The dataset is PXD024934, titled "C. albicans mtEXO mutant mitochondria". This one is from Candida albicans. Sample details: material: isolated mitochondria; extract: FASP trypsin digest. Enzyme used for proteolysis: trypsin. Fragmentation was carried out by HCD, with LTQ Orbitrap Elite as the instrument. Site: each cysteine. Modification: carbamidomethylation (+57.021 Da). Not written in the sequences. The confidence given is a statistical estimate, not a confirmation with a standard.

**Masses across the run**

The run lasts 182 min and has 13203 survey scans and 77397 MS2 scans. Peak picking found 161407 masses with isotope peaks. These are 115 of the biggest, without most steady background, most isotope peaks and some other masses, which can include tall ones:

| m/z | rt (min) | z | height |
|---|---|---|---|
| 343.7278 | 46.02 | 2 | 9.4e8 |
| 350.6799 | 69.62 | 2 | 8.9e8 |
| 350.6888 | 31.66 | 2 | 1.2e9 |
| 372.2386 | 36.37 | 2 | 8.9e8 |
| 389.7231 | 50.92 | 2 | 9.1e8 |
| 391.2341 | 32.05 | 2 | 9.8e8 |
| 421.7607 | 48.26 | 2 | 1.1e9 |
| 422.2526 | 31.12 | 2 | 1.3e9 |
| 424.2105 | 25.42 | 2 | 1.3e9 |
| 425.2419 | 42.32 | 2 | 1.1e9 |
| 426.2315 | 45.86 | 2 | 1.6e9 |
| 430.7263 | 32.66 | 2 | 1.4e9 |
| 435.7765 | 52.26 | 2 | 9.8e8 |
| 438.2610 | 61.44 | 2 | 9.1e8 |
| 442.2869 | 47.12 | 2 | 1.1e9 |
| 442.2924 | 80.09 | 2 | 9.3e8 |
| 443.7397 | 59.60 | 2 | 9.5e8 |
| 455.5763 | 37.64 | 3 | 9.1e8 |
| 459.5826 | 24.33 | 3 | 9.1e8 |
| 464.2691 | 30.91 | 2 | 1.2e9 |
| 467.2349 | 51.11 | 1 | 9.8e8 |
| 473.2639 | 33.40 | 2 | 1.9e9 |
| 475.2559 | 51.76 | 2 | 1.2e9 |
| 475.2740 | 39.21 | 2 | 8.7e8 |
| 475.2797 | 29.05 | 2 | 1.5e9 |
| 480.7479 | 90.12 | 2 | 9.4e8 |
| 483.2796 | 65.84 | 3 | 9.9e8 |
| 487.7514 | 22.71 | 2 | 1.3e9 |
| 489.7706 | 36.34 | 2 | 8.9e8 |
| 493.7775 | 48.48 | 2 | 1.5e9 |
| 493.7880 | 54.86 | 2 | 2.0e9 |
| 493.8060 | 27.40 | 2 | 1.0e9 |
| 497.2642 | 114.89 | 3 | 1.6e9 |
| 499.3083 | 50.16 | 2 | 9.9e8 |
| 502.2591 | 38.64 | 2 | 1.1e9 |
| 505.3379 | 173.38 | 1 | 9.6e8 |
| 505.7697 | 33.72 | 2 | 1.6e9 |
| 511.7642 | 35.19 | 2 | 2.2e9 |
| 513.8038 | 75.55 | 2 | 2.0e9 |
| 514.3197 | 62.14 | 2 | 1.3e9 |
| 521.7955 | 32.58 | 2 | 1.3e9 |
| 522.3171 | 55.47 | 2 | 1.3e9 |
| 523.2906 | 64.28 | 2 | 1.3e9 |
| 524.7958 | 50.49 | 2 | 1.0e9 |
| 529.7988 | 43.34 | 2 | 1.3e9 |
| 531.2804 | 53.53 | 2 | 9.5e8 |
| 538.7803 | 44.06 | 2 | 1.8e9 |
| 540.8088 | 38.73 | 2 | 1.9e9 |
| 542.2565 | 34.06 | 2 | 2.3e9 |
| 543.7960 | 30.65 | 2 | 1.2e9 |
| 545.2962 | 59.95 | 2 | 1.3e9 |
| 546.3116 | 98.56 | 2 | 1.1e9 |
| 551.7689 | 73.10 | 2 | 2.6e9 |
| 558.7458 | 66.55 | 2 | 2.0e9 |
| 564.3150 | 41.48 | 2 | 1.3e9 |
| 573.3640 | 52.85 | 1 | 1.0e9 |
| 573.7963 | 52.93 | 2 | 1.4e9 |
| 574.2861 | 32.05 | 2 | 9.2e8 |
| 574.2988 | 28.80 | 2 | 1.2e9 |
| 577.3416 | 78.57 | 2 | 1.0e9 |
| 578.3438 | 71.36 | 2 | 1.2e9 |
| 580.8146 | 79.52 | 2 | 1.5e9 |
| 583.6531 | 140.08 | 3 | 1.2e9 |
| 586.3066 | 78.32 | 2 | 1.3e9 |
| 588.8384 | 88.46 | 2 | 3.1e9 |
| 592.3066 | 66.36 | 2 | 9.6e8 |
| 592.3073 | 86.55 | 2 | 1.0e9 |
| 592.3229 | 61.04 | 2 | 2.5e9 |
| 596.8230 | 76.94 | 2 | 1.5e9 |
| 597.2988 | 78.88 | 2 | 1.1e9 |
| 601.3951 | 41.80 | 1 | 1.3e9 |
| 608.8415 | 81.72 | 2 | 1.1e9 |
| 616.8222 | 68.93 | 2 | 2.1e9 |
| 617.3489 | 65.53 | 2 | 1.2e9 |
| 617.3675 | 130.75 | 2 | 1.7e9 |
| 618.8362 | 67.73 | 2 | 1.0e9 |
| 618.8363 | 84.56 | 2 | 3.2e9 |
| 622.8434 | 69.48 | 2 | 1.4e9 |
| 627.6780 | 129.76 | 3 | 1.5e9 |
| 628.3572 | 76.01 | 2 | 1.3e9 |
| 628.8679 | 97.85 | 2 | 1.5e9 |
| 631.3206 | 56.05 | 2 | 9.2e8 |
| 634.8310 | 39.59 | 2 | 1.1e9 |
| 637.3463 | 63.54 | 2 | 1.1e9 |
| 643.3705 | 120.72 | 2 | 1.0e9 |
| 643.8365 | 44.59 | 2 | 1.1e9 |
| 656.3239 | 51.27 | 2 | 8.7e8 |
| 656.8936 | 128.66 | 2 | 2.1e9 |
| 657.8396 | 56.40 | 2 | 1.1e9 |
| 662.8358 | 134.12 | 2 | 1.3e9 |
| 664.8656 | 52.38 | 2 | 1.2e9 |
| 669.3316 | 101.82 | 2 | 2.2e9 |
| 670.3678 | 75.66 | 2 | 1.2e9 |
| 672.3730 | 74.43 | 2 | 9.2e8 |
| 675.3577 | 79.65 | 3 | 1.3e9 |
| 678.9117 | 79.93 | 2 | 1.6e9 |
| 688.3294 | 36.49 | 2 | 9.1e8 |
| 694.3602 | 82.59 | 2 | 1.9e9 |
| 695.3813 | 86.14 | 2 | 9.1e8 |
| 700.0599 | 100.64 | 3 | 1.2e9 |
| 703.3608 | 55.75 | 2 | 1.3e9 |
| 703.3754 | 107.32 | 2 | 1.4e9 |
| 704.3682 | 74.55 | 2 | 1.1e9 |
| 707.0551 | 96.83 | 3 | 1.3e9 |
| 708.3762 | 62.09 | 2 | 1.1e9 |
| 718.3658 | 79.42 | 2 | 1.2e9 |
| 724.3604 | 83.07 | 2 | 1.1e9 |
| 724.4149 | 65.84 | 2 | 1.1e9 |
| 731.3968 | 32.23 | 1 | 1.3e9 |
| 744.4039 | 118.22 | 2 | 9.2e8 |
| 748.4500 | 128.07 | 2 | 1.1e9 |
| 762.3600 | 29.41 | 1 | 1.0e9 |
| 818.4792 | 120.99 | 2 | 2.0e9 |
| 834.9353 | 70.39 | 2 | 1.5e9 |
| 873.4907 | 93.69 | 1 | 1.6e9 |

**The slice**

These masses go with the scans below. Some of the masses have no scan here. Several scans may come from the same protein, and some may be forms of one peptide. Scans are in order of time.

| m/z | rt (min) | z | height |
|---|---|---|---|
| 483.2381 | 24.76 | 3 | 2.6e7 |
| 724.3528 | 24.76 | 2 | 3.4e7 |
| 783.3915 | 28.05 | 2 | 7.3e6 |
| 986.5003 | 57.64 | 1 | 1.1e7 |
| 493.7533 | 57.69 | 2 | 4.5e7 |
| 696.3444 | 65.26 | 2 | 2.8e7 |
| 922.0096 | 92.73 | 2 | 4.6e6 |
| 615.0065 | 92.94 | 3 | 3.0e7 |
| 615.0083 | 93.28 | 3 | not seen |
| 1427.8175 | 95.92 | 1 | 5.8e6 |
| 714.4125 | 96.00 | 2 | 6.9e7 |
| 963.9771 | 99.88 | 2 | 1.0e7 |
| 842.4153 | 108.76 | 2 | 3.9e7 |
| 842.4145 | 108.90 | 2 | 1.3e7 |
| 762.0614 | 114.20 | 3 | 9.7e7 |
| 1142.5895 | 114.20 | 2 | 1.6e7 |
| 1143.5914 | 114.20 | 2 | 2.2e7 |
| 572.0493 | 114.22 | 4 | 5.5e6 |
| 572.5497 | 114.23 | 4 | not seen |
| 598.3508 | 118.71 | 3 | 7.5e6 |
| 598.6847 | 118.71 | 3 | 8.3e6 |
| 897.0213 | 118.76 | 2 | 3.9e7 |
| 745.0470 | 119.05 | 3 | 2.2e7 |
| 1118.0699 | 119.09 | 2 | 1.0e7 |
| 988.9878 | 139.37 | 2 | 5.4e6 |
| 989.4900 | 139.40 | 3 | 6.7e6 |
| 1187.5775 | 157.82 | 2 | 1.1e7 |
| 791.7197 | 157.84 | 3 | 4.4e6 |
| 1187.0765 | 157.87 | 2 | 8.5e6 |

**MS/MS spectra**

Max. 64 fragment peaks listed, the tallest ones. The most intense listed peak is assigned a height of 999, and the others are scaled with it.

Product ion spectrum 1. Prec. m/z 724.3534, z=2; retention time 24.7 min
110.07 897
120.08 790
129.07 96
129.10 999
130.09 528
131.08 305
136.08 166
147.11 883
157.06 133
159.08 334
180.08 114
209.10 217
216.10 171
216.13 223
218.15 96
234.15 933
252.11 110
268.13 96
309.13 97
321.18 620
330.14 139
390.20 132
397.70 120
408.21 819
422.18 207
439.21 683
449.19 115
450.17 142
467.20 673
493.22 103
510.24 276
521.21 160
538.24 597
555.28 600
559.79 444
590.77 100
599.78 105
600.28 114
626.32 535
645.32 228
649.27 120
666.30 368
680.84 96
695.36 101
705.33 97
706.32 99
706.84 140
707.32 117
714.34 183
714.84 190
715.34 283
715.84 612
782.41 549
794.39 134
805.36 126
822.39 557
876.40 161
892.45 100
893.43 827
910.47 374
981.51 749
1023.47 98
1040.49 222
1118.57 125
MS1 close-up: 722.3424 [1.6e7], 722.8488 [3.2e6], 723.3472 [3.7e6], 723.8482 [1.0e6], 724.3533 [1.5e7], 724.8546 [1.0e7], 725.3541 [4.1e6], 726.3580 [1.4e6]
Explained peaks:
m/z 147.11: y1 +K
m/z 234.15: y2 +S
m/z 321.18: y3 +S
m/z 408.21: y4 +S
m/z 555.28: y5 +F
m/z 626.32: y6 +A
m/z 782.41: y8 +GV
m/z 910.47: y9 +Q
m/z 981.51: y10 +A
m/z 1118.57: y11 +H
m/z 559.79: y11++
m/z 645.32: y13++ +GN
m/z 680.84: y14++ +A
m/z 159.08: b2 +SA
m/z 216.10: b3 +G
m/z 330.14: b4 +N
m/z 467.20: b5 +H
m/z 538.24: b6 +A
m/z 666.30: b7 +Q
m/z 822.39: b9 +GV
m/z 893.43: b10 +A
m/z 1040.49: b11 +F
m/z 129.10: y1-H2O
m/z 130.09: y1-NH3
m/z 216.13: y2-H2O
m/z 390.20: y4-H2O
m/z 892.45: y9-H2O
m/z 449.19: b5-H2O
m/z 450.17: b5-NH3
m/z 521.21: b6-NH3
m/z 649.27: b7-NH3
m/z 805.36: b9-NH3
m/z 876.40: b10-NH3
m/z 1023.47: b11-NH3
m/z 131.08: a2
m/z 439.21: a5
m/z 510.24: a6
m/z 715.34: parent-H2O++
m/z 715.84: parent-NH3++
m/z 129.07: int(AG)
m/z 209.10: int(HA)
m/z 252.11: int(NH)
m/z 309.13: int(GNH)
m/z 110.07: immonium H
m/z 120.08: immonium F
Best hit: SAGNHAQGVAFSSSK - confident, 99%
From: Threonine dehydratase (ILV1, Q59P56)

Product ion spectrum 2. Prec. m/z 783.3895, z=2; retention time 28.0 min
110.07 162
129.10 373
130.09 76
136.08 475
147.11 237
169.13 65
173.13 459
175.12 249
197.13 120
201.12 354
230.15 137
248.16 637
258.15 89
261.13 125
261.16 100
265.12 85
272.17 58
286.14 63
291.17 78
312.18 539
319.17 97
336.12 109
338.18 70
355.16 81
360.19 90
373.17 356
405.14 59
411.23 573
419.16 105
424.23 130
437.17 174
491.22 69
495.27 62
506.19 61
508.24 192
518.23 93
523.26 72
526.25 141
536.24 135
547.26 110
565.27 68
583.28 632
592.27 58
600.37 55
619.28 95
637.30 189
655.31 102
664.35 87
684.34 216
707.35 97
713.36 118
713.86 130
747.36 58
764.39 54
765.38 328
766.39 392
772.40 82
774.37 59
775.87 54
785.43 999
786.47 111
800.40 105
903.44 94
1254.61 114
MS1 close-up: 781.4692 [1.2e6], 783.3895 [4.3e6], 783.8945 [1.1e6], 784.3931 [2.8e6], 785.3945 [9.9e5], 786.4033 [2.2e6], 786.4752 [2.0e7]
Explained peaks:
m/z 175.12: y1 +R
m/z 312.18: y2 +H
m/z 766.39: y6
m/z 903.44: y7 +H
m/z 800.40: b6
m/z 1254.61: b10
m/z 523.26: y4-NH3
m/z 772.40: a6
m/z 592.27: int(PEIDH)
m/z 110.07: immonium H
m/z 136.08: immonium Y
Best hit: KYIEEHPEIDHR - probable, 90%
From: Threonine dehydratase (ILV1, Q59P56)

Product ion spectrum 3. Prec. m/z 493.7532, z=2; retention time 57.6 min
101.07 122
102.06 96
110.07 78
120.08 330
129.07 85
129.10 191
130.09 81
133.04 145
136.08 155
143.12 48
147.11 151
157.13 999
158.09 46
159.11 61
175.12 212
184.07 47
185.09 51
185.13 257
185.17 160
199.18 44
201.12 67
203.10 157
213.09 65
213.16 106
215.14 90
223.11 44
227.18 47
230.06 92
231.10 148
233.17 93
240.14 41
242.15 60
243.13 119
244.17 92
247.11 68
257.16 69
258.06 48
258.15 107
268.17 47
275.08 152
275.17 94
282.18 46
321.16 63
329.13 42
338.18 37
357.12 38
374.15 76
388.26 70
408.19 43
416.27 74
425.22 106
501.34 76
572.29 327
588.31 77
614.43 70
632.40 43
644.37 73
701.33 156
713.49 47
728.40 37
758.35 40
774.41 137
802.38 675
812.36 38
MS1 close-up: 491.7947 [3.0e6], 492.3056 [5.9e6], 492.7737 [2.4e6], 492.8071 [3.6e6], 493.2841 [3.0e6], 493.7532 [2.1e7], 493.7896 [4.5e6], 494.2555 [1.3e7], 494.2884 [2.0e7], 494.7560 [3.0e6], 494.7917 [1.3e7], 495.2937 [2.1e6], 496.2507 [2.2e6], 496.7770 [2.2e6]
Explained peaks:
m/z 175.12: y1 +R
m/z 338.18: y2 +Y
m/z 425.22: y3 +S
m/z 572.29: y4 +F
m/z 701.33: y5 +E
m/z 802.38: y6 +T
m/z 185.13: b2 +AI
m/z 158.09: y1-NH3
m/z 321.16: y2-NH3
m/z 408.19: y3-NH3
m/z 268.17: b3-H2O
m/z 157.13: a2
m/z 203.10: int(TE-CO)
m/z 213.09: int(TE-H2O)
m/z 215.14: int(IT)
m/z 231.10: int(TE)
m/z 102.06: immonium E
m/z 120.08: immonium F
m/z 136.08: immonium Y
Best hit: AITEFSYR - confident, 99%
From: Threonine dehydratase (ILV1, Q59P56)

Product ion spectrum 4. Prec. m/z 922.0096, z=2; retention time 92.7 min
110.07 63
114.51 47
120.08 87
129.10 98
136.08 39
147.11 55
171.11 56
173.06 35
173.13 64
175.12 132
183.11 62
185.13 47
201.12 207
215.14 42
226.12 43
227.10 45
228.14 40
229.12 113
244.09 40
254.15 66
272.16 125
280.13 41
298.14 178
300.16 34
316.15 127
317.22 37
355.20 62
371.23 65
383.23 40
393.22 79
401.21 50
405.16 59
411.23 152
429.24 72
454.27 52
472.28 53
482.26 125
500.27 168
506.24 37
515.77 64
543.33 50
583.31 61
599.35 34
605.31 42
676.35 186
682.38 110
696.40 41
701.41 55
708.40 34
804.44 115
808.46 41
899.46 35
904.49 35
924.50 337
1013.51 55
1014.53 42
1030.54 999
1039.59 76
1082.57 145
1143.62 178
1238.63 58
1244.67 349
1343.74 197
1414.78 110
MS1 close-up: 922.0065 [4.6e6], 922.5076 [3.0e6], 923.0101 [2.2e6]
Explained peaks:
m/z 175.12: y1 +R
m/z 676.35: y6
m/z 804.44: y7 +K
m/z 1030.54: y9 +PE
m/z 515.77: y9++
m/z 1143.62: y10 +I
m/z 1244.67: y11 +T
m/z 1343.74: y12 +V
m/z 1414.78: y13 +A
m/z 229.12: b2 +EV
m/z 316.15: b3 +S
m/z 429.24: b4 +L
m/z 500.27: b5 +A
m/z 599.35: b6 +V
m/z 1013.51: y9-NH3
m/z 298.14: b3-H2O
m/z 411.23: b4-H2O
m/z 482.26: b5-H2O
m/z 682.38: b7-H2O
m/z 201.12: a2
m/z 171.11: int(AV)
m/z 185.13: int(LA)
m/z 215.14: int(TI)
m/z 227.10: int(PE)
m/z 254.15: int(SLA-H2O)
m/z 272.16: int(SLA)
m/z 355.20: int(PEK)
m/z 371.23: int(VSLA)
m/z 120.08: immonium F
Best hit: EVSLAVTIPEKPGEFAR - confident, 99%
From: Threonine dehydratase (ILV1, Q59P56)

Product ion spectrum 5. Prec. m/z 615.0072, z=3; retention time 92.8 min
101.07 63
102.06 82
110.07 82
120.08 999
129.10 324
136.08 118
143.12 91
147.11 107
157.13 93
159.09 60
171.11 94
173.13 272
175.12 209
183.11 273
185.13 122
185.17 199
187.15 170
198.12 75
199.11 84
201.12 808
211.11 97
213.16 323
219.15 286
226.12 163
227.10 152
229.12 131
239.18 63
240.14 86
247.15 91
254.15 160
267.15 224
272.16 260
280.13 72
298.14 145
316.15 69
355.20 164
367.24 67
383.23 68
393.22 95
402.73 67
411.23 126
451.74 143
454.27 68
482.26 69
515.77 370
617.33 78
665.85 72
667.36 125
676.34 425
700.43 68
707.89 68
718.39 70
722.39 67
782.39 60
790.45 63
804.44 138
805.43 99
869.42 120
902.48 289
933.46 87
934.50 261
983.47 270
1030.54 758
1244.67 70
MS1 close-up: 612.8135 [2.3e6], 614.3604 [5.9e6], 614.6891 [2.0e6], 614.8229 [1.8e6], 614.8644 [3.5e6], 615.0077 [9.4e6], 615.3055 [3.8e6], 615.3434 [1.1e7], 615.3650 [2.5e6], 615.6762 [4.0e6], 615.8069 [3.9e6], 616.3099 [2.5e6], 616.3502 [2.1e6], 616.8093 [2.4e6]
Same neutral mass as scan 4, in a different charge state and at about the same time. Recurring here: scan 4's b2, b3, y1, y6, y7, y9, y9++ and y11.
Explained peaks:
m/z 175.12: y1 +R
m/z 676.34: y6
m/z 804.44: y7 +K
m/z 402.73: y7++
m/z 1030.54: y9 +PE
m/z 515.77: y9++
m/z 1244.67: y11 +TI
m/z 707.89: y13++ +AV
m/z 229.12: b2 +EV
m/z 316.15: b3 +S
m/z 211.11: b2-H2O
m/z 298.14: b3-H2O
m/z 411.23: b4-H2O
m/z 482.26: b5-H2O
m/z 102.06: a1
m/z 201.12: a2
m/z 143.12: int(AV-CO)
m/z 157.13: int(LA-CO)
m/z 171.11: int(AV)
m/z 185.13: int(LA)
m/z 199.11: int(PE-CO)
m/z 227.10: int(PE)
m/z 254.15: int(SLA-H2O)
m/z 272.16: int(SLA)
m/z 355.20: int(PEK)
m/z 120.08: immonium F
Best hit: EVSLAVTIPEKPGEFAR - confident, 99%
From: Threonine dehydratase (ILV1, Q59P56)

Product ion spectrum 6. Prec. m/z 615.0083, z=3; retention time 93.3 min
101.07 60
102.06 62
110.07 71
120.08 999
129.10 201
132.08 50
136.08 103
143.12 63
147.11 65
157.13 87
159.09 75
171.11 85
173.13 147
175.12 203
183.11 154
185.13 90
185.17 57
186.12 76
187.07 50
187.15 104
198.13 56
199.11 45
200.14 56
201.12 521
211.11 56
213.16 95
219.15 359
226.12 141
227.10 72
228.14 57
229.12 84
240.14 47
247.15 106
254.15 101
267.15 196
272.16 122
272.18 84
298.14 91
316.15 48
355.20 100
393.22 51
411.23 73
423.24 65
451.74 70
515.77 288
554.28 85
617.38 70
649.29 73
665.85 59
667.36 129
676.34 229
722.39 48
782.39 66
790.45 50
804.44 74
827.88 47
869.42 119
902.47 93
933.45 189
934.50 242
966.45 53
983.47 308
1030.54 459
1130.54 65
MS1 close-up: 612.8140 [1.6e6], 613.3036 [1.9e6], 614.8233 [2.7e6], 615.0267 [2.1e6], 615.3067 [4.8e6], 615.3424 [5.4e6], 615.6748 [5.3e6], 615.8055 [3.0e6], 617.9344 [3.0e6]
The same neutral mass as scan 4, in a different charge state. The peaks in common include that scan's b2, b3, y1, y6, y7, y9 and y9++.
Explained peaks:
m/z 175.12: y1 +R
m/z 393.22: y3 +FA
m/z 676.34: y6 +PGE
m/z 804.44: y7 +K
m/z 1030.54: y9 +PE
m/z 515.77: y9++
m/z 229.12: b2 +EV
m/z 316.15: b3 +S
m/z 211.11: b2-H2O
m/z 298.14: b3-H2O
m/z 411.23: b4-H2O
m/z 102.06: a1
m/z 201.12: a2
m/z 254.15: int(SLA-H2O)
m/z 272.16: int(SLA)
m/z 355.20: int(PEK)
m/z 120.08: immonium F
Best hit: EVSLAVTIPEKPGEFAR - probable, 90%
From: Threonine dehydratase (ILV1, Q59P56)

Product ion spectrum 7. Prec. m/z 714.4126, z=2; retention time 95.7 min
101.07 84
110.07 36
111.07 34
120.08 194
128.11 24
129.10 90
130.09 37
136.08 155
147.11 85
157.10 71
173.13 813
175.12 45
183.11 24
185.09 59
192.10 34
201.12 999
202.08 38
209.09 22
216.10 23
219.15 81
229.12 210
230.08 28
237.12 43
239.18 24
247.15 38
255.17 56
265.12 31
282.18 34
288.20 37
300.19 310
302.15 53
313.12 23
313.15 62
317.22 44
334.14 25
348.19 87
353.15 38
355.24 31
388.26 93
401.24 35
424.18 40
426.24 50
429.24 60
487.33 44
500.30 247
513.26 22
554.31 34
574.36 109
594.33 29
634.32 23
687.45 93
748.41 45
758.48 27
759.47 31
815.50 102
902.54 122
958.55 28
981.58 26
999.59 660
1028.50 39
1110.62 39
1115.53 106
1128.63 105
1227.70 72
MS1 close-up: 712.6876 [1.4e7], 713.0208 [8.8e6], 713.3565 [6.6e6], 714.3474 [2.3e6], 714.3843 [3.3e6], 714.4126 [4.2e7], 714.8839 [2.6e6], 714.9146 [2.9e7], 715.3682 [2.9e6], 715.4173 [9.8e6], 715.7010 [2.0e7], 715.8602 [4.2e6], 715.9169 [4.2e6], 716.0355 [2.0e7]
Explained peaks:
m/z 147.11: y1 +K
m/z 317.22: y3 +GL
m/z 388.26: y4 +A
m/z 487.33: y5 +V
m/z 574.36: y6 +S
m/z 687.45: y7 +L
m/z 758.48: y8 +A
m/z 815.50: y9 +G
m/z 902.54: y10 +S
m/z 999.59: y11 +P
m/z 500.30: y11++
m/z 1128.63: y12 +E
m/z 1227.70: y13 +V
m/z 201.12: b2 +SI
m/z 300.19: b3 +V
m/z 429.24: b4 +E
m/z 129.10: y1-H2O
m/z 130.09: y1-NH3
m/z 981.58: y11-H2O
m/z 1110.62: y12-H2O
m/z 183.11: b2-H2O
m/z 282.18: b3-H2O
m/z 173.13: a2
m/z 401.24: a4
m/z 157.10: int(PS-CO)
m/z 185.09: int(PS)
m/z 216.10: int(SGA)
m/z 229.12: int(VE)
m/z 313.15: int(PSGA)
m/z 426.24: int(PSGAL)
Best hit: SIVEPSGALSVAGLK - confident, 99%
From: Threonine dehydratase (ILV1, Q59P56)

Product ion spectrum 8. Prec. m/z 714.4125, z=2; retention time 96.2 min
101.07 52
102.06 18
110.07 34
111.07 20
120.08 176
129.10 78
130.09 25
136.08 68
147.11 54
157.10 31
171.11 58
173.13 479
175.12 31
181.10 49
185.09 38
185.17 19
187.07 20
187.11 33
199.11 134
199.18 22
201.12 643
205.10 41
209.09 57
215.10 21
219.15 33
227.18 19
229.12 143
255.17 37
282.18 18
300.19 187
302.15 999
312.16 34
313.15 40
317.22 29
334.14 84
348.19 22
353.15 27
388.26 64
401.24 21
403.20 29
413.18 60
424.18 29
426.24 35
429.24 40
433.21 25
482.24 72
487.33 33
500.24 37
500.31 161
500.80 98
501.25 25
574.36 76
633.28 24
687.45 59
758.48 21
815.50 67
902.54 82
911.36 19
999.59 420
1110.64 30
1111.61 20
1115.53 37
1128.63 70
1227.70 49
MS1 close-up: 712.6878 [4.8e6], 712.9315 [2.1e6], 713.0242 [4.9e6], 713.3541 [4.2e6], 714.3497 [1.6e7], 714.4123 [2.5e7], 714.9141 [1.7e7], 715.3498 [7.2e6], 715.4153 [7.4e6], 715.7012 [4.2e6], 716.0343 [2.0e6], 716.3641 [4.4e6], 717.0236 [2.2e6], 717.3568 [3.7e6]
The same precursor as scan 7. Shared peaks include that scan's y6, y7, y8, y9, y10, y11, y12 and y13.
Explained peaks:
m/z 147.11: y1 +K
m/z 317.22: y3 +GL
m/z 388.26: y4 +A
m/z 487.33: y5 +V
m/z 574.36: y6 +S
m/z 687.45: y7 +L
m/z 758.48: y8 +A
m/z 815.50: y9 +G
m/z 902.54: y10 +S
m/z 999.59: y11 +P
m/z 1128.63: y12 +E
m/z 1227.70: y13 +V
m/z 201.12: b2 +SI
m/z 300.19: b3 +V
m/z 429.24: b4 +E
m/z 1111.61: b12
m/z 129.10: y1-H2O
m/z 130.09: y1-NH3
m/z 282.18: b3-H2O
m/z 173.13: a2
m/z 401.24: a4
m/z 157.10: int(PS-CO)
m/z 171.11: int(VA)
m/z 185.09: int(PS)
m/z 187.11: int(SV)
m/z 229.12: int(VE)
m/z 313.15: int(PSGA)
m/z 426.24: int(PSGAL)
m/z 102.06: immonium E
Best hit: SIVEPSGALSVAGLK - confident, 99%
From: Threonine dehydratase (ILV1, Q59P56)

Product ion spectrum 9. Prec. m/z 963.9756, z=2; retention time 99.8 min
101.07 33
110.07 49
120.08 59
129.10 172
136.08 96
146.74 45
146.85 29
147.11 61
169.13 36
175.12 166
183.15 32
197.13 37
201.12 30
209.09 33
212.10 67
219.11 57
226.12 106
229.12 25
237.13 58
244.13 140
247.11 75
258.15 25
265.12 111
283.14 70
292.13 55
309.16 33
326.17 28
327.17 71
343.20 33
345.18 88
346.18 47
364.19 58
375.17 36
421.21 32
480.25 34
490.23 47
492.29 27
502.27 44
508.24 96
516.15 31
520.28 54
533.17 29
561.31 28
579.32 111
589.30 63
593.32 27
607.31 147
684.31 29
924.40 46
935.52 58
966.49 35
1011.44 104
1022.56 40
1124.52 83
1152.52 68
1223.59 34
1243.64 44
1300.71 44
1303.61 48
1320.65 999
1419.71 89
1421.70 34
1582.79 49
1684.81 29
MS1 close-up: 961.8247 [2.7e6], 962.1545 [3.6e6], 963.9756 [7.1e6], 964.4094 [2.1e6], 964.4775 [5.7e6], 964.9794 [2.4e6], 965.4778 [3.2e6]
Explained peaks:
m/z 175.12: y1 +R
m/z 924.40: y8
m/z 1011.44: y9 +S
m/z 1124.52: y10 +L
m/z 1223.59: y11 +V
m/z 1320.65: y12 +P
m/z 1419.71: y13 +V
m/z 1582.79: y14 +Y
m/z 244.13: b2 +DK
m/z 345.18: b3 +T
m/z 508.24: b4 +Y
m/z 607.31: b5 +V
m/z 1303.61: y12-NH3
m/z 226.12: b2-H2O
m/z 327.17: b3-H2O
m/z 490.23: b4-H2O
m/z 589.30: b5-H2O
m/z 480.25: a4
m/z 579.32: a5
m/z 169.13: int(VP-CO)
m/z 197.13: int(VP)
m/z 201.12: int(LS)
m/z 237.13: int(TY-CO)
m/z 247.11: int(TY-H2O)
m/z 258.15: int(LSG)
m/z 265.12: int(TY)
m/z 346.18: int(TYV-H2O)
m/z 364.19: int(TYV)
m/z 492.29: int(KTYV)
m/z 120.08: immonium F
m/z 136.08: immonium Y
Best hit: DKTYVPVLSGANMNFDR - confident, 99%
From: Threonine dehydratase (ILV1, Q59P56)

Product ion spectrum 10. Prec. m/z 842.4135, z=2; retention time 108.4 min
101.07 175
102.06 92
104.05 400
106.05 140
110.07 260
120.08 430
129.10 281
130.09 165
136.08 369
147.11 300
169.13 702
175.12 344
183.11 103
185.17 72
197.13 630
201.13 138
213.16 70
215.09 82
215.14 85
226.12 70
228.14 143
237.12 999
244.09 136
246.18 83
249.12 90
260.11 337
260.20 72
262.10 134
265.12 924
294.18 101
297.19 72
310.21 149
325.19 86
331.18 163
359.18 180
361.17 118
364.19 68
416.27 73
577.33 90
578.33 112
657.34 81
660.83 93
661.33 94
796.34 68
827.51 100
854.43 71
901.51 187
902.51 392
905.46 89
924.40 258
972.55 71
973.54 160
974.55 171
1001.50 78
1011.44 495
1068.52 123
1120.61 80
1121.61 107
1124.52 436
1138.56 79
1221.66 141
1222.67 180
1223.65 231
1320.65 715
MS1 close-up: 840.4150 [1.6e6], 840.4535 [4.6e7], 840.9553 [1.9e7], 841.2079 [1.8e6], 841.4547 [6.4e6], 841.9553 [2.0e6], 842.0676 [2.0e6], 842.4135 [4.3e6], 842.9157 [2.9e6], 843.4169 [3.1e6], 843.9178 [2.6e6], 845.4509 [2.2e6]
Relative to scan 9, the neutral mass is about 243.12 Da lighter. The peaks in common include scan 9's y1, y8, y9, y10 and y12. Shifted by that mass: scan 9's b4 to 265.12 (b2 here), b5 to 364.19 (b3 here).
Explained peaks:
m/z 175.12: y1 +R
m/z 796.34: y6
m/z 924.40: y8 +GA
m/z 1011.44: y9 +S
m/z 1124.52: y10 +L
m/z 1320.65: y12 +PV
m/z 660.83: y12++
m/z 265.12: b2 +TY
m/z 364.19: b3 +V
m/z 237.12: a2
m/z 169.13: int(VP-CO)
m/z 183.11: int(LS-H2O)
m/z 185.17: int(VL-CO)
m/z 197.13: int(VP)
m/z 201.13: int(LS)
m/z 213.16: int(VL)
m/z 310.21: int(PVL)
m/z 104.05: immonium M
m/z 120.08: immonium F
m/z 136.08: immonium Y
m/z 661.33: y12++ isotope
Best hit: TYVPVLSGANMNFDR - confident, 99%
From: Threonine dehydratase (ILV1, Q59P56)

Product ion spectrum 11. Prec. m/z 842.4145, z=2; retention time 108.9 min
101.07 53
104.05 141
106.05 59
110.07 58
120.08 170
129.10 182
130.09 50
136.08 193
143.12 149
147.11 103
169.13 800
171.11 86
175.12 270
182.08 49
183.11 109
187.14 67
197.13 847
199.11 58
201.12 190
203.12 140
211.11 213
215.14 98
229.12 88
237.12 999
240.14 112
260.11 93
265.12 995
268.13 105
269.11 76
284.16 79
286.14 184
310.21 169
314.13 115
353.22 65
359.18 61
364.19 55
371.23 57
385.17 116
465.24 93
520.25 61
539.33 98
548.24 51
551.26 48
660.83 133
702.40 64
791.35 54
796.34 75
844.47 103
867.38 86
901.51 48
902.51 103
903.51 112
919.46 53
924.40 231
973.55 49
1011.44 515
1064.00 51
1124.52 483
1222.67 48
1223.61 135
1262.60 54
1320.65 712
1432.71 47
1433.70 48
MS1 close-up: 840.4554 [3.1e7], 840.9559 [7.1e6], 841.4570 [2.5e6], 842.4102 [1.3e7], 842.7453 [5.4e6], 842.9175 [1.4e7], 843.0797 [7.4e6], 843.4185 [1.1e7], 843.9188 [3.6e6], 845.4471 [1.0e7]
The same precursor as scan 10. Shared peaks include scan 10's b3, y1, y6, y8, y9, y10, y12 and y12++.
Explained peaks:
m/z 175.12: y1 +R
m/z 551.26: y4 +NFD
m/z 796.34: y6 +NM
m/z 867.38: y7 +A
m/z 924.40: y8 +G
m/z 1011.44: y9 +S
m/z 1124.52: y10 +L
m/z 1320.65: y12 +PV
m/z 660.83: y12++
m/z 265.12: b2 +TY
m/z 364.19: b3 +V
m/z 237.12: a2
m/z 169.13: int(VP-CO)
m/z 183.11: int(LS-H2O)
m/z 197.13: int(VP)
m/z 201.12: int(LS)
m/z 310.21: int(PVL)
m/z 104.05: immonium M
m/z 120.08: immonium F
m/z 136.08: immonium Y
Best hit: TYVPVLSGANMNFDR - confident, 99%
From: Threonine dehydratase (ILV1, Q59P56)

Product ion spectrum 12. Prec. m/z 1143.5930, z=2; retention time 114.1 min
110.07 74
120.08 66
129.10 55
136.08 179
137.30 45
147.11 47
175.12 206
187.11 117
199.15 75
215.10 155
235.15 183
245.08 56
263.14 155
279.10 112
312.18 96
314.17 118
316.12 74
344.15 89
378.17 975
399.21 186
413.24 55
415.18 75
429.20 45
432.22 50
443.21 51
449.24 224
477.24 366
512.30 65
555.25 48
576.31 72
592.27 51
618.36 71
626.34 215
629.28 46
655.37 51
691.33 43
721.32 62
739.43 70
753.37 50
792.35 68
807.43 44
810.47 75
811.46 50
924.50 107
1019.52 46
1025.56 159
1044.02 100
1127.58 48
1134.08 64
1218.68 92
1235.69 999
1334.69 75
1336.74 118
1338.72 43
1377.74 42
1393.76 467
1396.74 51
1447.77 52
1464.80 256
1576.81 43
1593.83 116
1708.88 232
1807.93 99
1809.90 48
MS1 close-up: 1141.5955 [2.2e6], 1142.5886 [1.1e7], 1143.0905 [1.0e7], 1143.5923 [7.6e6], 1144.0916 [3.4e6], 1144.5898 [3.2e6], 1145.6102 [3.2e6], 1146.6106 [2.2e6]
Explained peaks:
m/z 175.12: y1 +R
m/z 312.18: y2 +H
m/z 399.21: y3 +S
m/z 512.30: y4 +L
m/z 626.34: y5 +N
m/z 739.43: y6 +I
m/z 810.47: y7 +A
m/z 924.50: y8 +N
m/z 1025.56: y9 +T
m/z 1235.69: y11 +PL
m/z 618.36: y11++
m/z 1336.74: y12 +T
m/z 1393.76: y13 +G
m/z 1464.80: y14 +A
m/z 1593.83: y15 +E
m/z 1708.88: y16 +D
m/z 1807.93: y17 +V
m/z 263.14: b2 +VY
m/z 378.17: b3 +D
m/z 477.24: b4 +V
m/z 576.31: b5 +V
m/z 691.33: b6 +D
m/z 1218.68: y11-NH3
m/z 1447.77: y14-NH3
m/z 1576.81: y15-NH3
m/z 235.15: a2
m/z 449.24: a4
m/z 1134.08: parent-NH3++
m/z 187.11: int(DV-CO)
m/z 199.15: int(VV)
m/z 215.10: int(DV)
m/z 245.08: int(DE)
m/z 279.10: int(YD)
m/z 314.17: int(DVV)
m/z 316.12: int(DEA)
m/z 344.15: int(VDE)
m/z 413.24: int(TPLT)
m/z 415.18: int(VDEA)
m/z 429.20: int(DVVD)
m/z 443.21: int(VVDE)
m/z 110.07: immonium H
m/z 136.08: immonium Y
Best hit: VYDVVDEAGTPLTNAINLSHR via the M+2 peak - confident, 99%
From: Threonine dehydratase (ILV1, Q59P56)

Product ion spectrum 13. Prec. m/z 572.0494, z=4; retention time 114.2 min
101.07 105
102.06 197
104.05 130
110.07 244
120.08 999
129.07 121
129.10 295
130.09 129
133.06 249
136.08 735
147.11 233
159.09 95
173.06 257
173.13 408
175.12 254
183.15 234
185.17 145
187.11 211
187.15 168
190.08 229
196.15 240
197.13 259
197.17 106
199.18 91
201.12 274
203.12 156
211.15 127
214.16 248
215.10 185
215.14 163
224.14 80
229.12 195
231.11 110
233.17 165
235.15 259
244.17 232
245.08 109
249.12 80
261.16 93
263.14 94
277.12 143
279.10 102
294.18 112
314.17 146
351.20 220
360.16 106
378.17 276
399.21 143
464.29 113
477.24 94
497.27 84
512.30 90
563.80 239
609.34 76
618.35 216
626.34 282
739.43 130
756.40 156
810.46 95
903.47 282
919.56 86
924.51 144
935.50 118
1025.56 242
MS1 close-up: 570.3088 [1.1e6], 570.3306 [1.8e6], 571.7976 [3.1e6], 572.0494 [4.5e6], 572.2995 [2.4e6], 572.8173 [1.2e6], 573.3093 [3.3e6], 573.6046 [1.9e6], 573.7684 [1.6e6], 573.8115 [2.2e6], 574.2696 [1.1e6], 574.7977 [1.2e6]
Explained peaks:
m/z 175.12: y1 +R
m/z 399.21: y3 +SH
m/z 512.30: y4 +L
m/z 626.34: y5 +N
m/z 739.43: y6 +I
m/z 810.46: y7 +A
m/z 924.51: y8 +N
m/z 1025.56: y9 +T
m/z 618.35: y11++ +PL
m/z 263.14: b2 +VY
m/z 378.17: b3 +D
m/z 477.24: b4 +V
m/z 609.34: y11-H2O++
m/z 360.16: b3-H2O
m/z 235.15: a2
m/z 314.17: int(DVV)
m/z 497.27: int(PLTNA)
m/z 102.06: immonium E
m/z 110.07: immonium H
m/z 136.08: immonium Y
Best hit: VYDVVDEAGTPLTNAINLSHR via the M+1 peak - confident, 99%
From: Threonine dehydratase (ILV1, Q59P56)

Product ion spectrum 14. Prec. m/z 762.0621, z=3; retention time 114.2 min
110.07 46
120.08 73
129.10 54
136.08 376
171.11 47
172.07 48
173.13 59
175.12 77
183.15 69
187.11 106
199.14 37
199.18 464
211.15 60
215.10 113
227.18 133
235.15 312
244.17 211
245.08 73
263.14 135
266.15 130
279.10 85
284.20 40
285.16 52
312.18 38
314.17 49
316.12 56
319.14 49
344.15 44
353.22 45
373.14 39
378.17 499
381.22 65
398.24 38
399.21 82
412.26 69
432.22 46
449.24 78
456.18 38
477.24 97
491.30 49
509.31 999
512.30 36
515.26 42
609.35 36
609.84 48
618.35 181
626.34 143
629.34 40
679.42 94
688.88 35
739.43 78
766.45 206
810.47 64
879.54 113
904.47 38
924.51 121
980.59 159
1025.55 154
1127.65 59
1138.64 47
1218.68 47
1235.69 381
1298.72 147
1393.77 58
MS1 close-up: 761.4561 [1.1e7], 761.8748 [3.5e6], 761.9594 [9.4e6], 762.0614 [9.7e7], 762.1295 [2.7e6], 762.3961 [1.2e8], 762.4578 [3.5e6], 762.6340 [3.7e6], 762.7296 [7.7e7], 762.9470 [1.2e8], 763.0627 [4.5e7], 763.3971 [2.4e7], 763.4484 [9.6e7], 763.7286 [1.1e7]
Explained peaks:
m/z 175.12: y1 +R
m/z 312.18: y2 +H
m/z 399.21: y3 +S
m/z 512.30: y4 +L
m/z 626.34: y5 +N
m/z 739.43: y6 +I
m/z 810.47: y7 +A
m/z 924.51: y8 +N
m/z 1025.55: y9 +T
m/z 1138.64: y10 +L
m/z 1235.69: y11 +P
m/z 618.35: y11++
m/z 1393.77: y13 +GT
m/z 904.47: y17++
m/z 263.14: b2 +VY
m/z 378.17: b3 +D
m/z 477.24: b4 +V
m/z 609.35: y11-H2O++
m/z 609.84: y11-NH3++
m/z 688.88: y13-NH3++
m/z 235.15: a2
m/z 449.24: a4
m/z 183.15: int(PL-CO)
m/z 187.11: int(DV-CO)
m/z 199.14: int(VV)
m/z 211.15: int(PL)
m/z 215.10: int(DV)
m/z 245.08: int(DE)
m/z 279.10: int(YD)
m/z 314.17: int(DVV)
m/z 316.12: int(DEA)
m/z 344.15: int(VDE)
m/z 373.14: int(DEAG)
m/z 110.07: immonium H
m/z 136.08: immonium Y
Best hit: VYDVVDEAGTPLTNAINLSHR - confident, 99%
From: Threonine dehydratase (ILV1, Q59P56)
Apparently also in the isolation window: LIGNFTLSGIPPAPK/2 at m/z 762.95, with b2 227.18, y2 244.17, b3 284.20, b4 398.24, y4 412.26, y5 509.31, y7 679.42, y8 766.45, y9 879.54, y10 980.59, y11 1127.65, y13 1298.72

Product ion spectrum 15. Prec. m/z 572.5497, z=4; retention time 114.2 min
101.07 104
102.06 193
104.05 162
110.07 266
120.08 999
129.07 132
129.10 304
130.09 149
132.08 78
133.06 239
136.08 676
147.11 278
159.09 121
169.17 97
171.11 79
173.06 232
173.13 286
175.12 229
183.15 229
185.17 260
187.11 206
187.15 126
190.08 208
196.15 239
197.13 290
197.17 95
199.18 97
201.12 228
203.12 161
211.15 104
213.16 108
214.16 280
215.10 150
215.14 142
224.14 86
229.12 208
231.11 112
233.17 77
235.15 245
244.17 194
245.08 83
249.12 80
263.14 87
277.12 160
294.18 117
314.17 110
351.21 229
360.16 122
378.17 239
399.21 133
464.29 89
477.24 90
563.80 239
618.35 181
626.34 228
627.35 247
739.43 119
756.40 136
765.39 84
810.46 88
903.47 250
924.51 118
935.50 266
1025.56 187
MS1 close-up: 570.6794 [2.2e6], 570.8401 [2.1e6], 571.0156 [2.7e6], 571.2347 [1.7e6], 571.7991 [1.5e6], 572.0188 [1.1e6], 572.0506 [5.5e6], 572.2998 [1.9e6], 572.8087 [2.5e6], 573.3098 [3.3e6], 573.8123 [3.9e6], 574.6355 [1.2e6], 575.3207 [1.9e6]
Explained peaks:
m/z 175.12: y1 +R
m/z 399.21: y3 +SH
m/z 626.34: y5 +NL
m/z 739.43: y6 +I
m/z 810.46: y7 +A
m/z 924.51: y8 +N
m/z 1025.56: y9 +T
m/z 618.35: y11++ +PL
m/z 263.14: b2 +VY
m/z 378.17: b3 +D
m/z 477.24: b4 +V
m/z 360.16: b3-H2O
m/z 235.15: a2
m/z 314.17: int(DVV)
m/z 102.06: immonium E
m/z 110.07: immonium H
m/z 136.08: immonium Y
m/z 627.35: y5 isotope
Best hit: VYDVVDEAGTPLTNAINLSHR via the M+3 peak - confident, 99%
From: Threonine dehydratase (ILV1, Q59P56)

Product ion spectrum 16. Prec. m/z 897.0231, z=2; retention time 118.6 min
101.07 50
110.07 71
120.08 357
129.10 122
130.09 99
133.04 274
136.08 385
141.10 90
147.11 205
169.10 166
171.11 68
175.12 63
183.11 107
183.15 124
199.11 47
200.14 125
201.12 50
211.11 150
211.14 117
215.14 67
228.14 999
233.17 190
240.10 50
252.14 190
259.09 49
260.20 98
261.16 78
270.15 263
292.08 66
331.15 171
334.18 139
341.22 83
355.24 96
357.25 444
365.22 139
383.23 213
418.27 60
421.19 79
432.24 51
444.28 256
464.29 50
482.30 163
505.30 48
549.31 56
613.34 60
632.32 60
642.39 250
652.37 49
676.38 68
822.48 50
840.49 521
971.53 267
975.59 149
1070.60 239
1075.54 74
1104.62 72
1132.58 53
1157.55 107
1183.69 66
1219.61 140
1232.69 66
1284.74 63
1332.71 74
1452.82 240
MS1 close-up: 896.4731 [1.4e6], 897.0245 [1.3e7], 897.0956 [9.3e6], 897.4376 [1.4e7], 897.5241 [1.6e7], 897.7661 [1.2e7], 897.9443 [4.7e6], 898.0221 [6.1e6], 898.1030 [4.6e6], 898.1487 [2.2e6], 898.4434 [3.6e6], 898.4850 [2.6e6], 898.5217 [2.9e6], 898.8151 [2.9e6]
Explained peaks:
m/z 147.11: y1 +K
m/z 260.20: y2 +I
m/z 444.28: y4 +PS
m/z 642.39: y6 +PT
m/z 840.49: y8 +PT
m/z 971.53: y9 +M
m/z 1070.60: y10 +V
m/z 1183.69: y11 +I
m/z 1284.74: y12 +T
m/z 1452.82: y14 +PA
m/z 228.14: b2 +LN
m/z 341.22: b3 +I
m/z 129.10: y1-H2O
m/z 130.09: y1-NH3
m/z 822.48: y8-H2O
m/z 211.11: b2-NH3
m/z 200.14: a2
m/z 141.10: int(PA-CO)
m/z 169.10: int(PA)
m/z 171.11: int(PT-CO)
m/z 183.11: int(SI-H2O)
m/z 183.15: int(IP-CO)
m/z 199.11: int(PT)
m/z 201.12: int(SI)
m/z 211.14: int(IP)
m/z 215.14: int(TI)
m/z 252.14: int(PAT-H2O)
m/z 270.15: int(PAT)
m/z 383.23: int(IPAT)
m/z 482.30: int(PATIV)
m/z 613.34: int(PATIVM)
Best hit: LNIPATIVMPTPTPSIK - confident, 98%
From: Threonine dehydratase (ILV1, Q59P56)
Apparently also in the isolation window: LFCISGHVNEPCTVEEEMSIPLK/3 at m/z 897.10, with b2 261.16, y3 357.25, b3 421.19, y9 1075.54, b10 1157.55

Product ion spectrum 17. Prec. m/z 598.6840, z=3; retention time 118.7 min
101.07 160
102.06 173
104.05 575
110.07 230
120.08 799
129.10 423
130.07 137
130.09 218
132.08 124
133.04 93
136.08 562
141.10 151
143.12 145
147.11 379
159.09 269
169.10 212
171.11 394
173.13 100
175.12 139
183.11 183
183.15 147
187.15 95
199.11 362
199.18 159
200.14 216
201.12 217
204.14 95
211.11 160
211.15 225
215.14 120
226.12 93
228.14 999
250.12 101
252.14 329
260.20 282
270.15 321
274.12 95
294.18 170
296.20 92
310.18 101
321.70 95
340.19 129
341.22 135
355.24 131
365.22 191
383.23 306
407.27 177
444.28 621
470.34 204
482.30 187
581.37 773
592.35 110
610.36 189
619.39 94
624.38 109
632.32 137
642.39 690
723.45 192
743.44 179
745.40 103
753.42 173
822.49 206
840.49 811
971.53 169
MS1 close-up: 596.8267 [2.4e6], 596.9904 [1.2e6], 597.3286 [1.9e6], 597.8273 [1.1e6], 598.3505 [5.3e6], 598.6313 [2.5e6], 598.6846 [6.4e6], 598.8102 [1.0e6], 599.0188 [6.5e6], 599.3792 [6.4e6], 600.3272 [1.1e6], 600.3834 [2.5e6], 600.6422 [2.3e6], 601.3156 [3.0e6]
Explained peaks:
m/z 147.11: y1 +K
m/z 260.20: y2 +I
m/z 444.28: y4 +PS
m/z 642.39: y6 +PT
m/z 321.70: y6++
m/z 743.44: y7 +T
m/z 840.49: y8 +P
m/z 971.53: y9 +M
m/z 592.35: y11++ +IV
m/z 228.14: b2 +LN
m/z 341.22: b3 +I
m/z 610.36: b6 +PAT
m/z 723.45: b7 +I
m/z 129.10: y1-H2O
m/z 130.09: y1-NH3
m/z 624.38: y6-H2O
m/z 211.11: b2-NH3
m/z 200.14: a2
m/z 252.14: int(PAT-H2O)
m/z 270.15: int(PAT)
m/z 383.23: int(IPAT)
m/z 482.30: int(PATIV)
m/z 104.05: immonium M
Best hit: LNIPATIVMPTPTPSIK via the M+1 peak - confident, 99%
From: Threonine dehydratase (ILV1, Q59P56)

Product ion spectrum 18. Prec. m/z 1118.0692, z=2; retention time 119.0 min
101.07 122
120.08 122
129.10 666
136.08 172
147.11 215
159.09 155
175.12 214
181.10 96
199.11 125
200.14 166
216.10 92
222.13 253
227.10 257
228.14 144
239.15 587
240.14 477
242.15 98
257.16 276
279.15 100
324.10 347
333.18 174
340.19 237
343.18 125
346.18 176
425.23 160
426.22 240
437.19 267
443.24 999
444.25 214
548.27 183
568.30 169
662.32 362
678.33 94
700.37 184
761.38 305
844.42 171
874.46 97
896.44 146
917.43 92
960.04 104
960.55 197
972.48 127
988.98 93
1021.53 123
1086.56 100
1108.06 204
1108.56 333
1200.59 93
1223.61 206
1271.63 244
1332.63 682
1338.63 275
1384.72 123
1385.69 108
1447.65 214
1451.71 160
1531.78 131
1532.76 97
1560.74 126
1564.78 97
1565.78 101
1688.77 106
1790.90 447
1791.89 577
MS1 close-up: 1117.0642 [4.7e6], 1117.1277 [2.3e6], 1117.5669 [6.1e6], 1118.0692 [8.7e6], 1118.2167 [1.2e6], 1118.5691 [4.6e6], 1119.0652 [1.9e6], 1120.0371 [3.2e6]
Explained peaks:
m/z 147.11: y1 +K
m/z 333.18: y3 +GE
m/z 548.27: y5 +SQ
m/z 662.32: y6 +N
m/z 761.38: y7 +V
m/z 874.46: y8 +I
m/z 1021.53: y9 +F
m/z 1223.61: y11 +SD
m/z 1338.63: y12 +D
m/z 1451.71: y13 +L
m/z 1564.78: y14 +L
m/z 1790.90: y16 +PE
m/z 988.98: y17++ +W
m/z 257.16: b2 +QK
m/z 443.24: b3 +W
m/z 129.10: y1-H2O
m/z 239.15: b2-H2O
m/z 240.14: b2-NH3
m/z 425.23: b3-H2O
m/z 426.22: b3-NH3
m/z 101.07: a1
m/z 1108.06: parent-H2O++
m/z 1108.56: parent-NH3++
m/z 199.11: int(PE-CO)
m/z 216.10: int(SQ)
m/z 227.10: int(PE)
m/z 340.19: int(PEL)
m/z 568.30: int(PELLD)
m/z 120.08: immonium F
m/z 159.09: immonium W
m/z 1565.78: y14 isotope
m/z 1791.89: y16 isotope
Best hit: QKWPELLDSDFIVNSQGEK via the M+2 peak - confident, 99%
From: Threonine dehydratase (ILV1, Q59P56)

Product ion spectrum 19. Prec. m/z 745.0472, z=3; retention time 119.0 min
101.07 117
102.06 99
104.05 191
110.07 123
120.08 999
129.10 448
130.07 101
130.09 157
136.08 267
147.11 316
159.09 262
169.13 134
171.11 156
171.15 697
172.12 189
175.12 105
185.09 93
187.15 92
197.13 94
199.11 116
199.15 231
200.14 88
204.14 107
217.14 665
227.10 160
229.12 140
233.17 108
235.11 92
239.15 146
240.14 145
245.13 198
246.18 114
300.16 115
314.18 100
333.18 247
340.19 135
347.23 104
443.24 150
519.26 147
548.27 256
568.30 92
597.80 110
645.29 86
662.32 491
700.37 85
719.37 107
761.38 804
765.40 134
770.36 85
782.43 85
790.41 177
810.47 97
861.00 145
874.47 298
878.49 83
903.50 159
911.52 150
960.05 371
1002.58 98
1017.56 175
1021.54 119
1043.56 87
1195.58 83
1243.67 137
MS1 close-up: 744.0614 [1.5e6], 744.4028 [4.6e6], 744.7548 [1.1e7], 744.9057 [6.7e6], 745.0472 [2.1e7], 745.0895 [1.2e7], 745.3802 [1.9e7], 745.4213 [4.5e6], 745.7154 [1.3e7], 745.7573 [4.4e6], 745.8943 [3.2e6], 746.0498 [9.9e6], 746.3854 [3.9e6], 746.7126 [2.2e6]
Explained peaks:
m/z 147.11: y1 +K
m/z 333.18: y3 +GE
m/z 548.27: y5 +SQ
m/z 662.32: y6 +N
m/z 761.38: y7 +V
m/z 874.47: y8 +I
m/z 1021.54: y9 +F
m/z 443.24: b3 +QKW
m/z 782.43: b6 +PEL
m/z 129.10: y1-H2O
m/z 130.09: y1-NH3
m/z 645.29: y6-NH3
m/z 239.15: b2-H2O
m/z 240.14: b2-NH3
m/z 765.40: b6-NH3
m/z 878.49: b7-NH3
m/z 597.80: b10-H2O++
m/z 101.07: a1
m/z 199.11: int(PE-CO)
m/z 227.10: int(PE)
m/z 229.12: int(LD)
m/z 340.19: int(PEL)
m/z 568.30: int(PELLD)
m/z 102.06: immonium E
m/z 120.08: immonium F
m/z 159.09: immonium W
Best hit: QKWPELLDSDFIVNSQGEK - confident, 99%
From: Threonine dehydratase (ILV1, Q59P56)

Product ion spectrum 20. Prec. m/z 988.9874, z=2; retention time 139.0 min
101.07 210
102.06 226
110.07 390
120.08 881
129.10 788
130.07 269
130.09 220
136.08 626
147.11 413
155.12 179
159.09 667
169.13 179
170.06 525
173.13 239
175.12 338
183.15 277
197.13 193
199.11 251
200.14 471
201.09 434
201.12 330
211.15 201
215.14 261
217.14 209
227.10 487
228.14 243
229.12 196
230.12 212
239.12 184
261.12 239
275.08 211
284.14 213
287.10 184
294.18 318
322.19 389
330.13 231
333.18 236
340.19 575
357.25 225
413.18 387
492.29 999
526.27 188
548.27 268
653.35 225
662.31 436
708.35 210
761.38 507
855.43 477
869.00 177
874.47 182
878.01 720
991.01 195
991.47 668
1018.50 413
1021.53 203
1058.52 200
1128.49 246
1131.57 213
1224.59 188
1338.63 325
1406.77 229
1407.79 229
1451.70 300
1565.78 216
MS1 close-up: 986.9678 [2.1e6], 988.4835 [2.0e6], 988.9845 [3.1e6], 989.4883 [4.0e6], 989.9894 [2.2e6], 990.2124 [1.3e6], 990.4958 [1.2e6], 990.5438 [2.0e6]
Compared with scan 19, the neutral mass is about 256.16 Da lighter. Shared peaks include that scan's y1, y3, y5, y6, y7, y8 and y9. Moved by the same mass: that scan's b6 to 526.27 (b4 here).
Explained peaks:
m/z 147.11: y1 +K
m/z 333.18: y3 +GE
m/z 548.27: y5 +SQ
m/z 662.31: y6 +N
m/z 761.38: y7 +V
m/z 874.47: y8 +I
m/z 1021.53: y9 +F
m/z 1338.63: y12 +DSD
m/z 1451.70: y13 +L
m/z 284.14: b2 +WP
m/z 413.18: b3 +E
m/z 526.27: b4 +L
m/z 129.10: y1-H2O
m/z 130.09: y1-NH3
m/z 340.19: int(PEL)
m/z 101.07: immonium Q
m/z 102.06: immonium E
m/z 120.08: immonium F
m/z 159.09: immonium W
Best hit: WPELLDSDFIVNSQGEK - confident, 99%
From: Threonine dehydratase (ILV1, Q59P56)

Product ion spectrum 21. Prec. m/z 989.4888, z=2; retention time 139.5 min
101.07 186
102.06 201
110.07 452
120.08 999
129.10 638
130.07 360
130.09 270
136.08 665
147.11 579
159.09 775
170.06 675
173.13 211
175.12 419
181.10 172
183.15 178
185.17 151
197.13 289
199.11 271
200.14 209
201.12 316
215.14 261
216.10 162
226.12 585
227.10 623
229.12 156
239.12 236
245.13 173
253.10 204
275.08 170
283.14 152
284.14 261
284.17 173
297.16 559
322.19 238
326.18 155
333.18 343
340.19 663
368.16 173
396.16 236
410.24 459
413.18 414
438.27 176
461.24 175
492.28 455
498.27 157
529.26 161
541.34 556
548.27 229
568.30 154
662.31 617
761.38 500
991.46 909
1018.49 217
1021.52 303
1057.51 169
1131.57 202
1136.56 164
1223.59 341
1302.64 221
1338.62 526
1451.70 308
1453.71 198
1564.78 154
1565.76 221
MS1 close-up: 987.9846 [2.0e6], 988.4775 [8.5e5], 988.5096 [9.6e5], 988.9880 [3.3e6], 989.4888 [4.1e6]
Explained peaks:
m/z 147.11: y1 +K
m/z 333.18: y3 +GE
m/z 461.24: y4 +Q
m/z 548.27: y5 +S
m/z 662.31: y6 +N
m/z 761.38: y7 +V
m/z 1021.52: y9 +FI
m/z 1136.56: y10 +D
m/z 1223.59: y11 +S
m/z 1338.62: y12 +D
m/z 1451.70: y13 +L
m/z 1564.78: y14 +L
m/z 284.14: b2 +WP
m/z 413.18: b3 +E
m/z 129.10: y1-H2O
m/z 130.09: y1-NH3
m/z 340.19: int(PEL)
m/z 568.30: int(PELLD)
m/z 101.07: immonium Q
m/z 102.06: immonium E
m/z 120.08: immonium F
m/z 159.09: immonium W
Best hit: WPELLDSDFIVNSQGEK via the M+1 peak - confident, 99%
From: Threonine dehydratase (ILV1, Q59P56)

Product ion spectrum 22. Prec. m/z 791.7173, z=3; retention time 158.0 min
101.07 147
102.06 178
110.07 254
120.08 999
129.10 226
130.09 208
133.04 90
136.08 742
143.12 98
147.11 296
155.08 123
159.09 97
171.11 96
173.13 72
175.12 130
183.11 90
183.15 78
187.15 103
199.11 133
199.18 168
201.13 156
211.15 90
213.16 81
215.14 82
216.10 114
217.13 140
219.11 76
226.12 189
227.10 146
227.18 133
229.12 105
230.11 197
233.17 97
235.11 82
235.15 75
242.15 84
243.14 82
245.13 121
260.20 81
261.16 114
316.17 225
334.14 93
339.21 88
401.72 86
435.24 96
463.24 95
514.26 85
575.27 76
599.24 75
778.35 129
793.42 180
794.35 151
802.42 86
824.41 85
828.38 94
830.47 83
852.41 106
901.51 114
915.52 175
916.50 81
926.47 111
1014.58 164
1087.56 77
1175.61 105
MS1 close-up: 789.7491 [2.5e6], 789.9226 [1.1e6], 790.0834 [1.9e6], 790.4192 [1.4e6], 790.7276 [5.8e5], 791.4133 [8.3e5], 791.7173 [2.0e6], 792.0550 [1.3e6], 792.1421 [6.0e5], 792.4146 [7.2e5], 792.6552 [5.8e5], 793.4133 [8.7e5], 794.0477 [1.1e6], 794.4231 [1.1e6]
Explained peaks:
m/z 147.11: y1 +K
m/z 260.20: y2 +L
m/z 926.47: y7
m/z 227.18: b2 +IL
m/z 916.50: b8
m/z 129.10: y1-H2O
m/z 130.09: y1-NH3
m/z 199.18: a2
m/z 101.07: immonium Q
m/z 102.06: immonium E
m/z 120.08: immonium F
m/z 133.04: immonium C(cam)
Best hit: ILCAFTLPEGSEEDFQEFLK - probable, 90%
From: Threonine dehydratase (ILV1, Q59P56)

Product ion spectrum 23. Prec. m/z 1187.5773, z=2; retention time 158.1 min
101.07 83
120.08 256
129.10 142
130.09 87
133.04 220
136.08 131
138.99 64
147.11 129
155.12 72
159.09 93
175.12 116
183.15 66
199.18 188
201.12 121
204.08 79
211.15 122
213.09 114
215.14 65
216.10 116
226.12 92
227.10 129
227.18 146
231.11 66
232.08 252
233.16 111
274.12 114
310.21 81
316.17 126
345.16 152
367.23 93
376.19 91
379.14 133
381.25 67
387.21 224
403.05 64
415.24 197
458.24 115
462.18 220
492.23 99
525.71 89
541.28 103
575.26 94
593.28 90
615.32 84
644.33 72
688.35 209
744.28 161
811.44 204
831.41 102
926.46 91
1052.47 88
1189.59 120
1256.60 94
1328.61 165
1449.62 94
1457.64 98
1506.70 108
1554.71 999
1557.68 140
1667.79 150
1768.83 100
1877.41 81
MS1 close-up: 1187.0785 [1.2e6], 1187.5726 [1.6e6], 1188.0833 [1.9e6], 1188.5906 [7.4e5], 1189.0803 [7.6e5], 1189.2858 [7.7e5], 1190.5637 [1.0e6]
Explained peaks:
m/z 147.11: y1 +K
m/z 811.44: y6
m/z 926.46: y7 +D
m/z 1328.61: y11
m/z 1457.64: y12 +E
m/z 1554.71: y13 +P
m/z 1667.79: y14 +L
m/z 1768.83: y15 +T
m/z 227.18: b2 +IL
m/z 387.21: b3 +C
m/z 458.24: b4 +A
m/z 1189.59: b11
m/z 129.10: y1-H2O
m/z 130.09: y1-NH3
m/z 688.35: b6-H2O
m/z 199.18: a2
m/z 379.14: int(CAF)
m/z 492.23: int(LCAF)
m/z 101.07: immonium Q
m/z 120.08: immonium F
m/z 133.04: immonium C(cam)
Best hit: ILCAFTLPEGSEEDFQEFLK via the M+1 peak - confident, 99%
From: Threonine dehydratase (ILV1, Q59P56)

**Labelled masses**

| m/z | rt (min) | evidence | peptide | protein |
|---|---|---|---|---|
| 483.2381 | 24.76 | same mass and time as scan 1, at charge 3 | SAGNHAQGVAFSSSK | ILV1 |
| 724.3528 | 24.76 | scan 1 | SAGNHAQGVAFSSSK | ILV1 |
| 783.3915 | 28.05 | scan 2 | KYIEEHPEIDHR | ILV1 |
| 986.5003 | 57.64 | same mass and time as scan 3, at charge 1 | AITEFSYR | ILV1 |
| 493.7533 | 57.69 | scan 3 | AITEFSYR | ILV1 |
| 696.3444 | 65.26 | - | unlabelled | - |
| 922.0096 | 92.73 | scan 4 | EVSLAVTIPEKPGEFAR | ILV1 |
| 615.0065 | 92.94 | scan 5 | EVSLAVTIPEKPGEFAR | ILV1 |
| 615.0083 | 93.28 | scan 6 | EVSLAVTIPEKPGEFAR | ILV1 |
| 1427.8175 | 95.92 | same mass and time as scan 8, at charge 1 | SIVEPSGALSVAGLK | ILV1 |
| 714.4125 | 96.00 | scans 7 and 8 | SIVEPSGALSVAGLK | ILV1 |
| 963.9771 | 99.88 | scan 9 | DKTYVPVLSGANMNFDR | ILV1 |
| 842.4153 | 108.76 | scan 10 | TYVPVLSGANMNFDR | ILV1 |
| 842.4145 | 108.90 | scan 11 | TYVPVLSGANMNFDR | ILV1 |
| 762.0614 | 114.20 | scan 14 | VYDVVDEAGTPLTNAINLSHR | ILV1 |
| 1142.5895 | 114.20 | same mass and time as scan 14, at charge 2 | VYDVVDEAGTPLTNAINLSHR | ILV1 |
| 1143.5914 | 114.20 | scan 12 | VYDVVDEAGTPLTNAINLSHR via the M+2 peak | ILV1 |
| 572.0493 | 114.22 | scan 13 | VYDVVDEAGTPLTNAINLSHR via the M+1 peak | ILV1 |
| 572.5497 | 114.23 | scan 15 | VYDVVDEAGTPLTNAINLSHR via the M+3 peak | ILV1 |
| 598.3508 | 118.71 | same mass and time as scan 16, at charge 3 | LNIPATIVMPTPTPSIK | ILV1 |
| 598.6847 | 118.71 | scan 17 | LNIPATIVMPTPTPSIK via the M+1 peak | ILV1 |
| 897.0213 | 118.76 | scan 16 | LNIPATIVMPTPTPSIK | ILV1 |
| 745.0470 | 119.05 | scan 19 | QKWPELLDSDFIVNSQGEK | ILV1 |
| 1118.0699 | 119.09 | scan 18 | QKWPELLDSDFIVNSQGEK via the M+2 peak | ILV1 |
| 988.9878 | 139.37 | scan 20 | WPELLDSDFIVNSQGEK | ILV1 |
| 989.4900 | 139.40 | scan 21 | WPELLDSDFIVNSQGEK via the M+1 peak | ILV1 |
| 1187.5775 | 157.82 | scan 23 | ILCAFTLPEGSEEDFQEFLK via the M+1 peak | ILV1 |
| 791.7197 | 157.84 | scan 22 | ILCAFTLPEGSEEDFQEFLK | ILV1 |
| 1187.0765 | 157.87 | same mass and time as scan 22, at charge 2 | ILCAFTLPEGSEEDFQEFLK | ILV1 |

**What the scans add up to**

- Scans 1, 2, 3, 4, 5, 6, 7, 8, 9, 10, 11, 12, 13, 14, 15, 16, 17, 18, 19, 20, 21, 22 and 23: 12 peptides of Threonine dehydratase (ILV1, Q59P56). These scans cover residues 37-55, 68-88, 133-164, 332-375, 390-406, 415-422 and 529-548 of its 569 residues.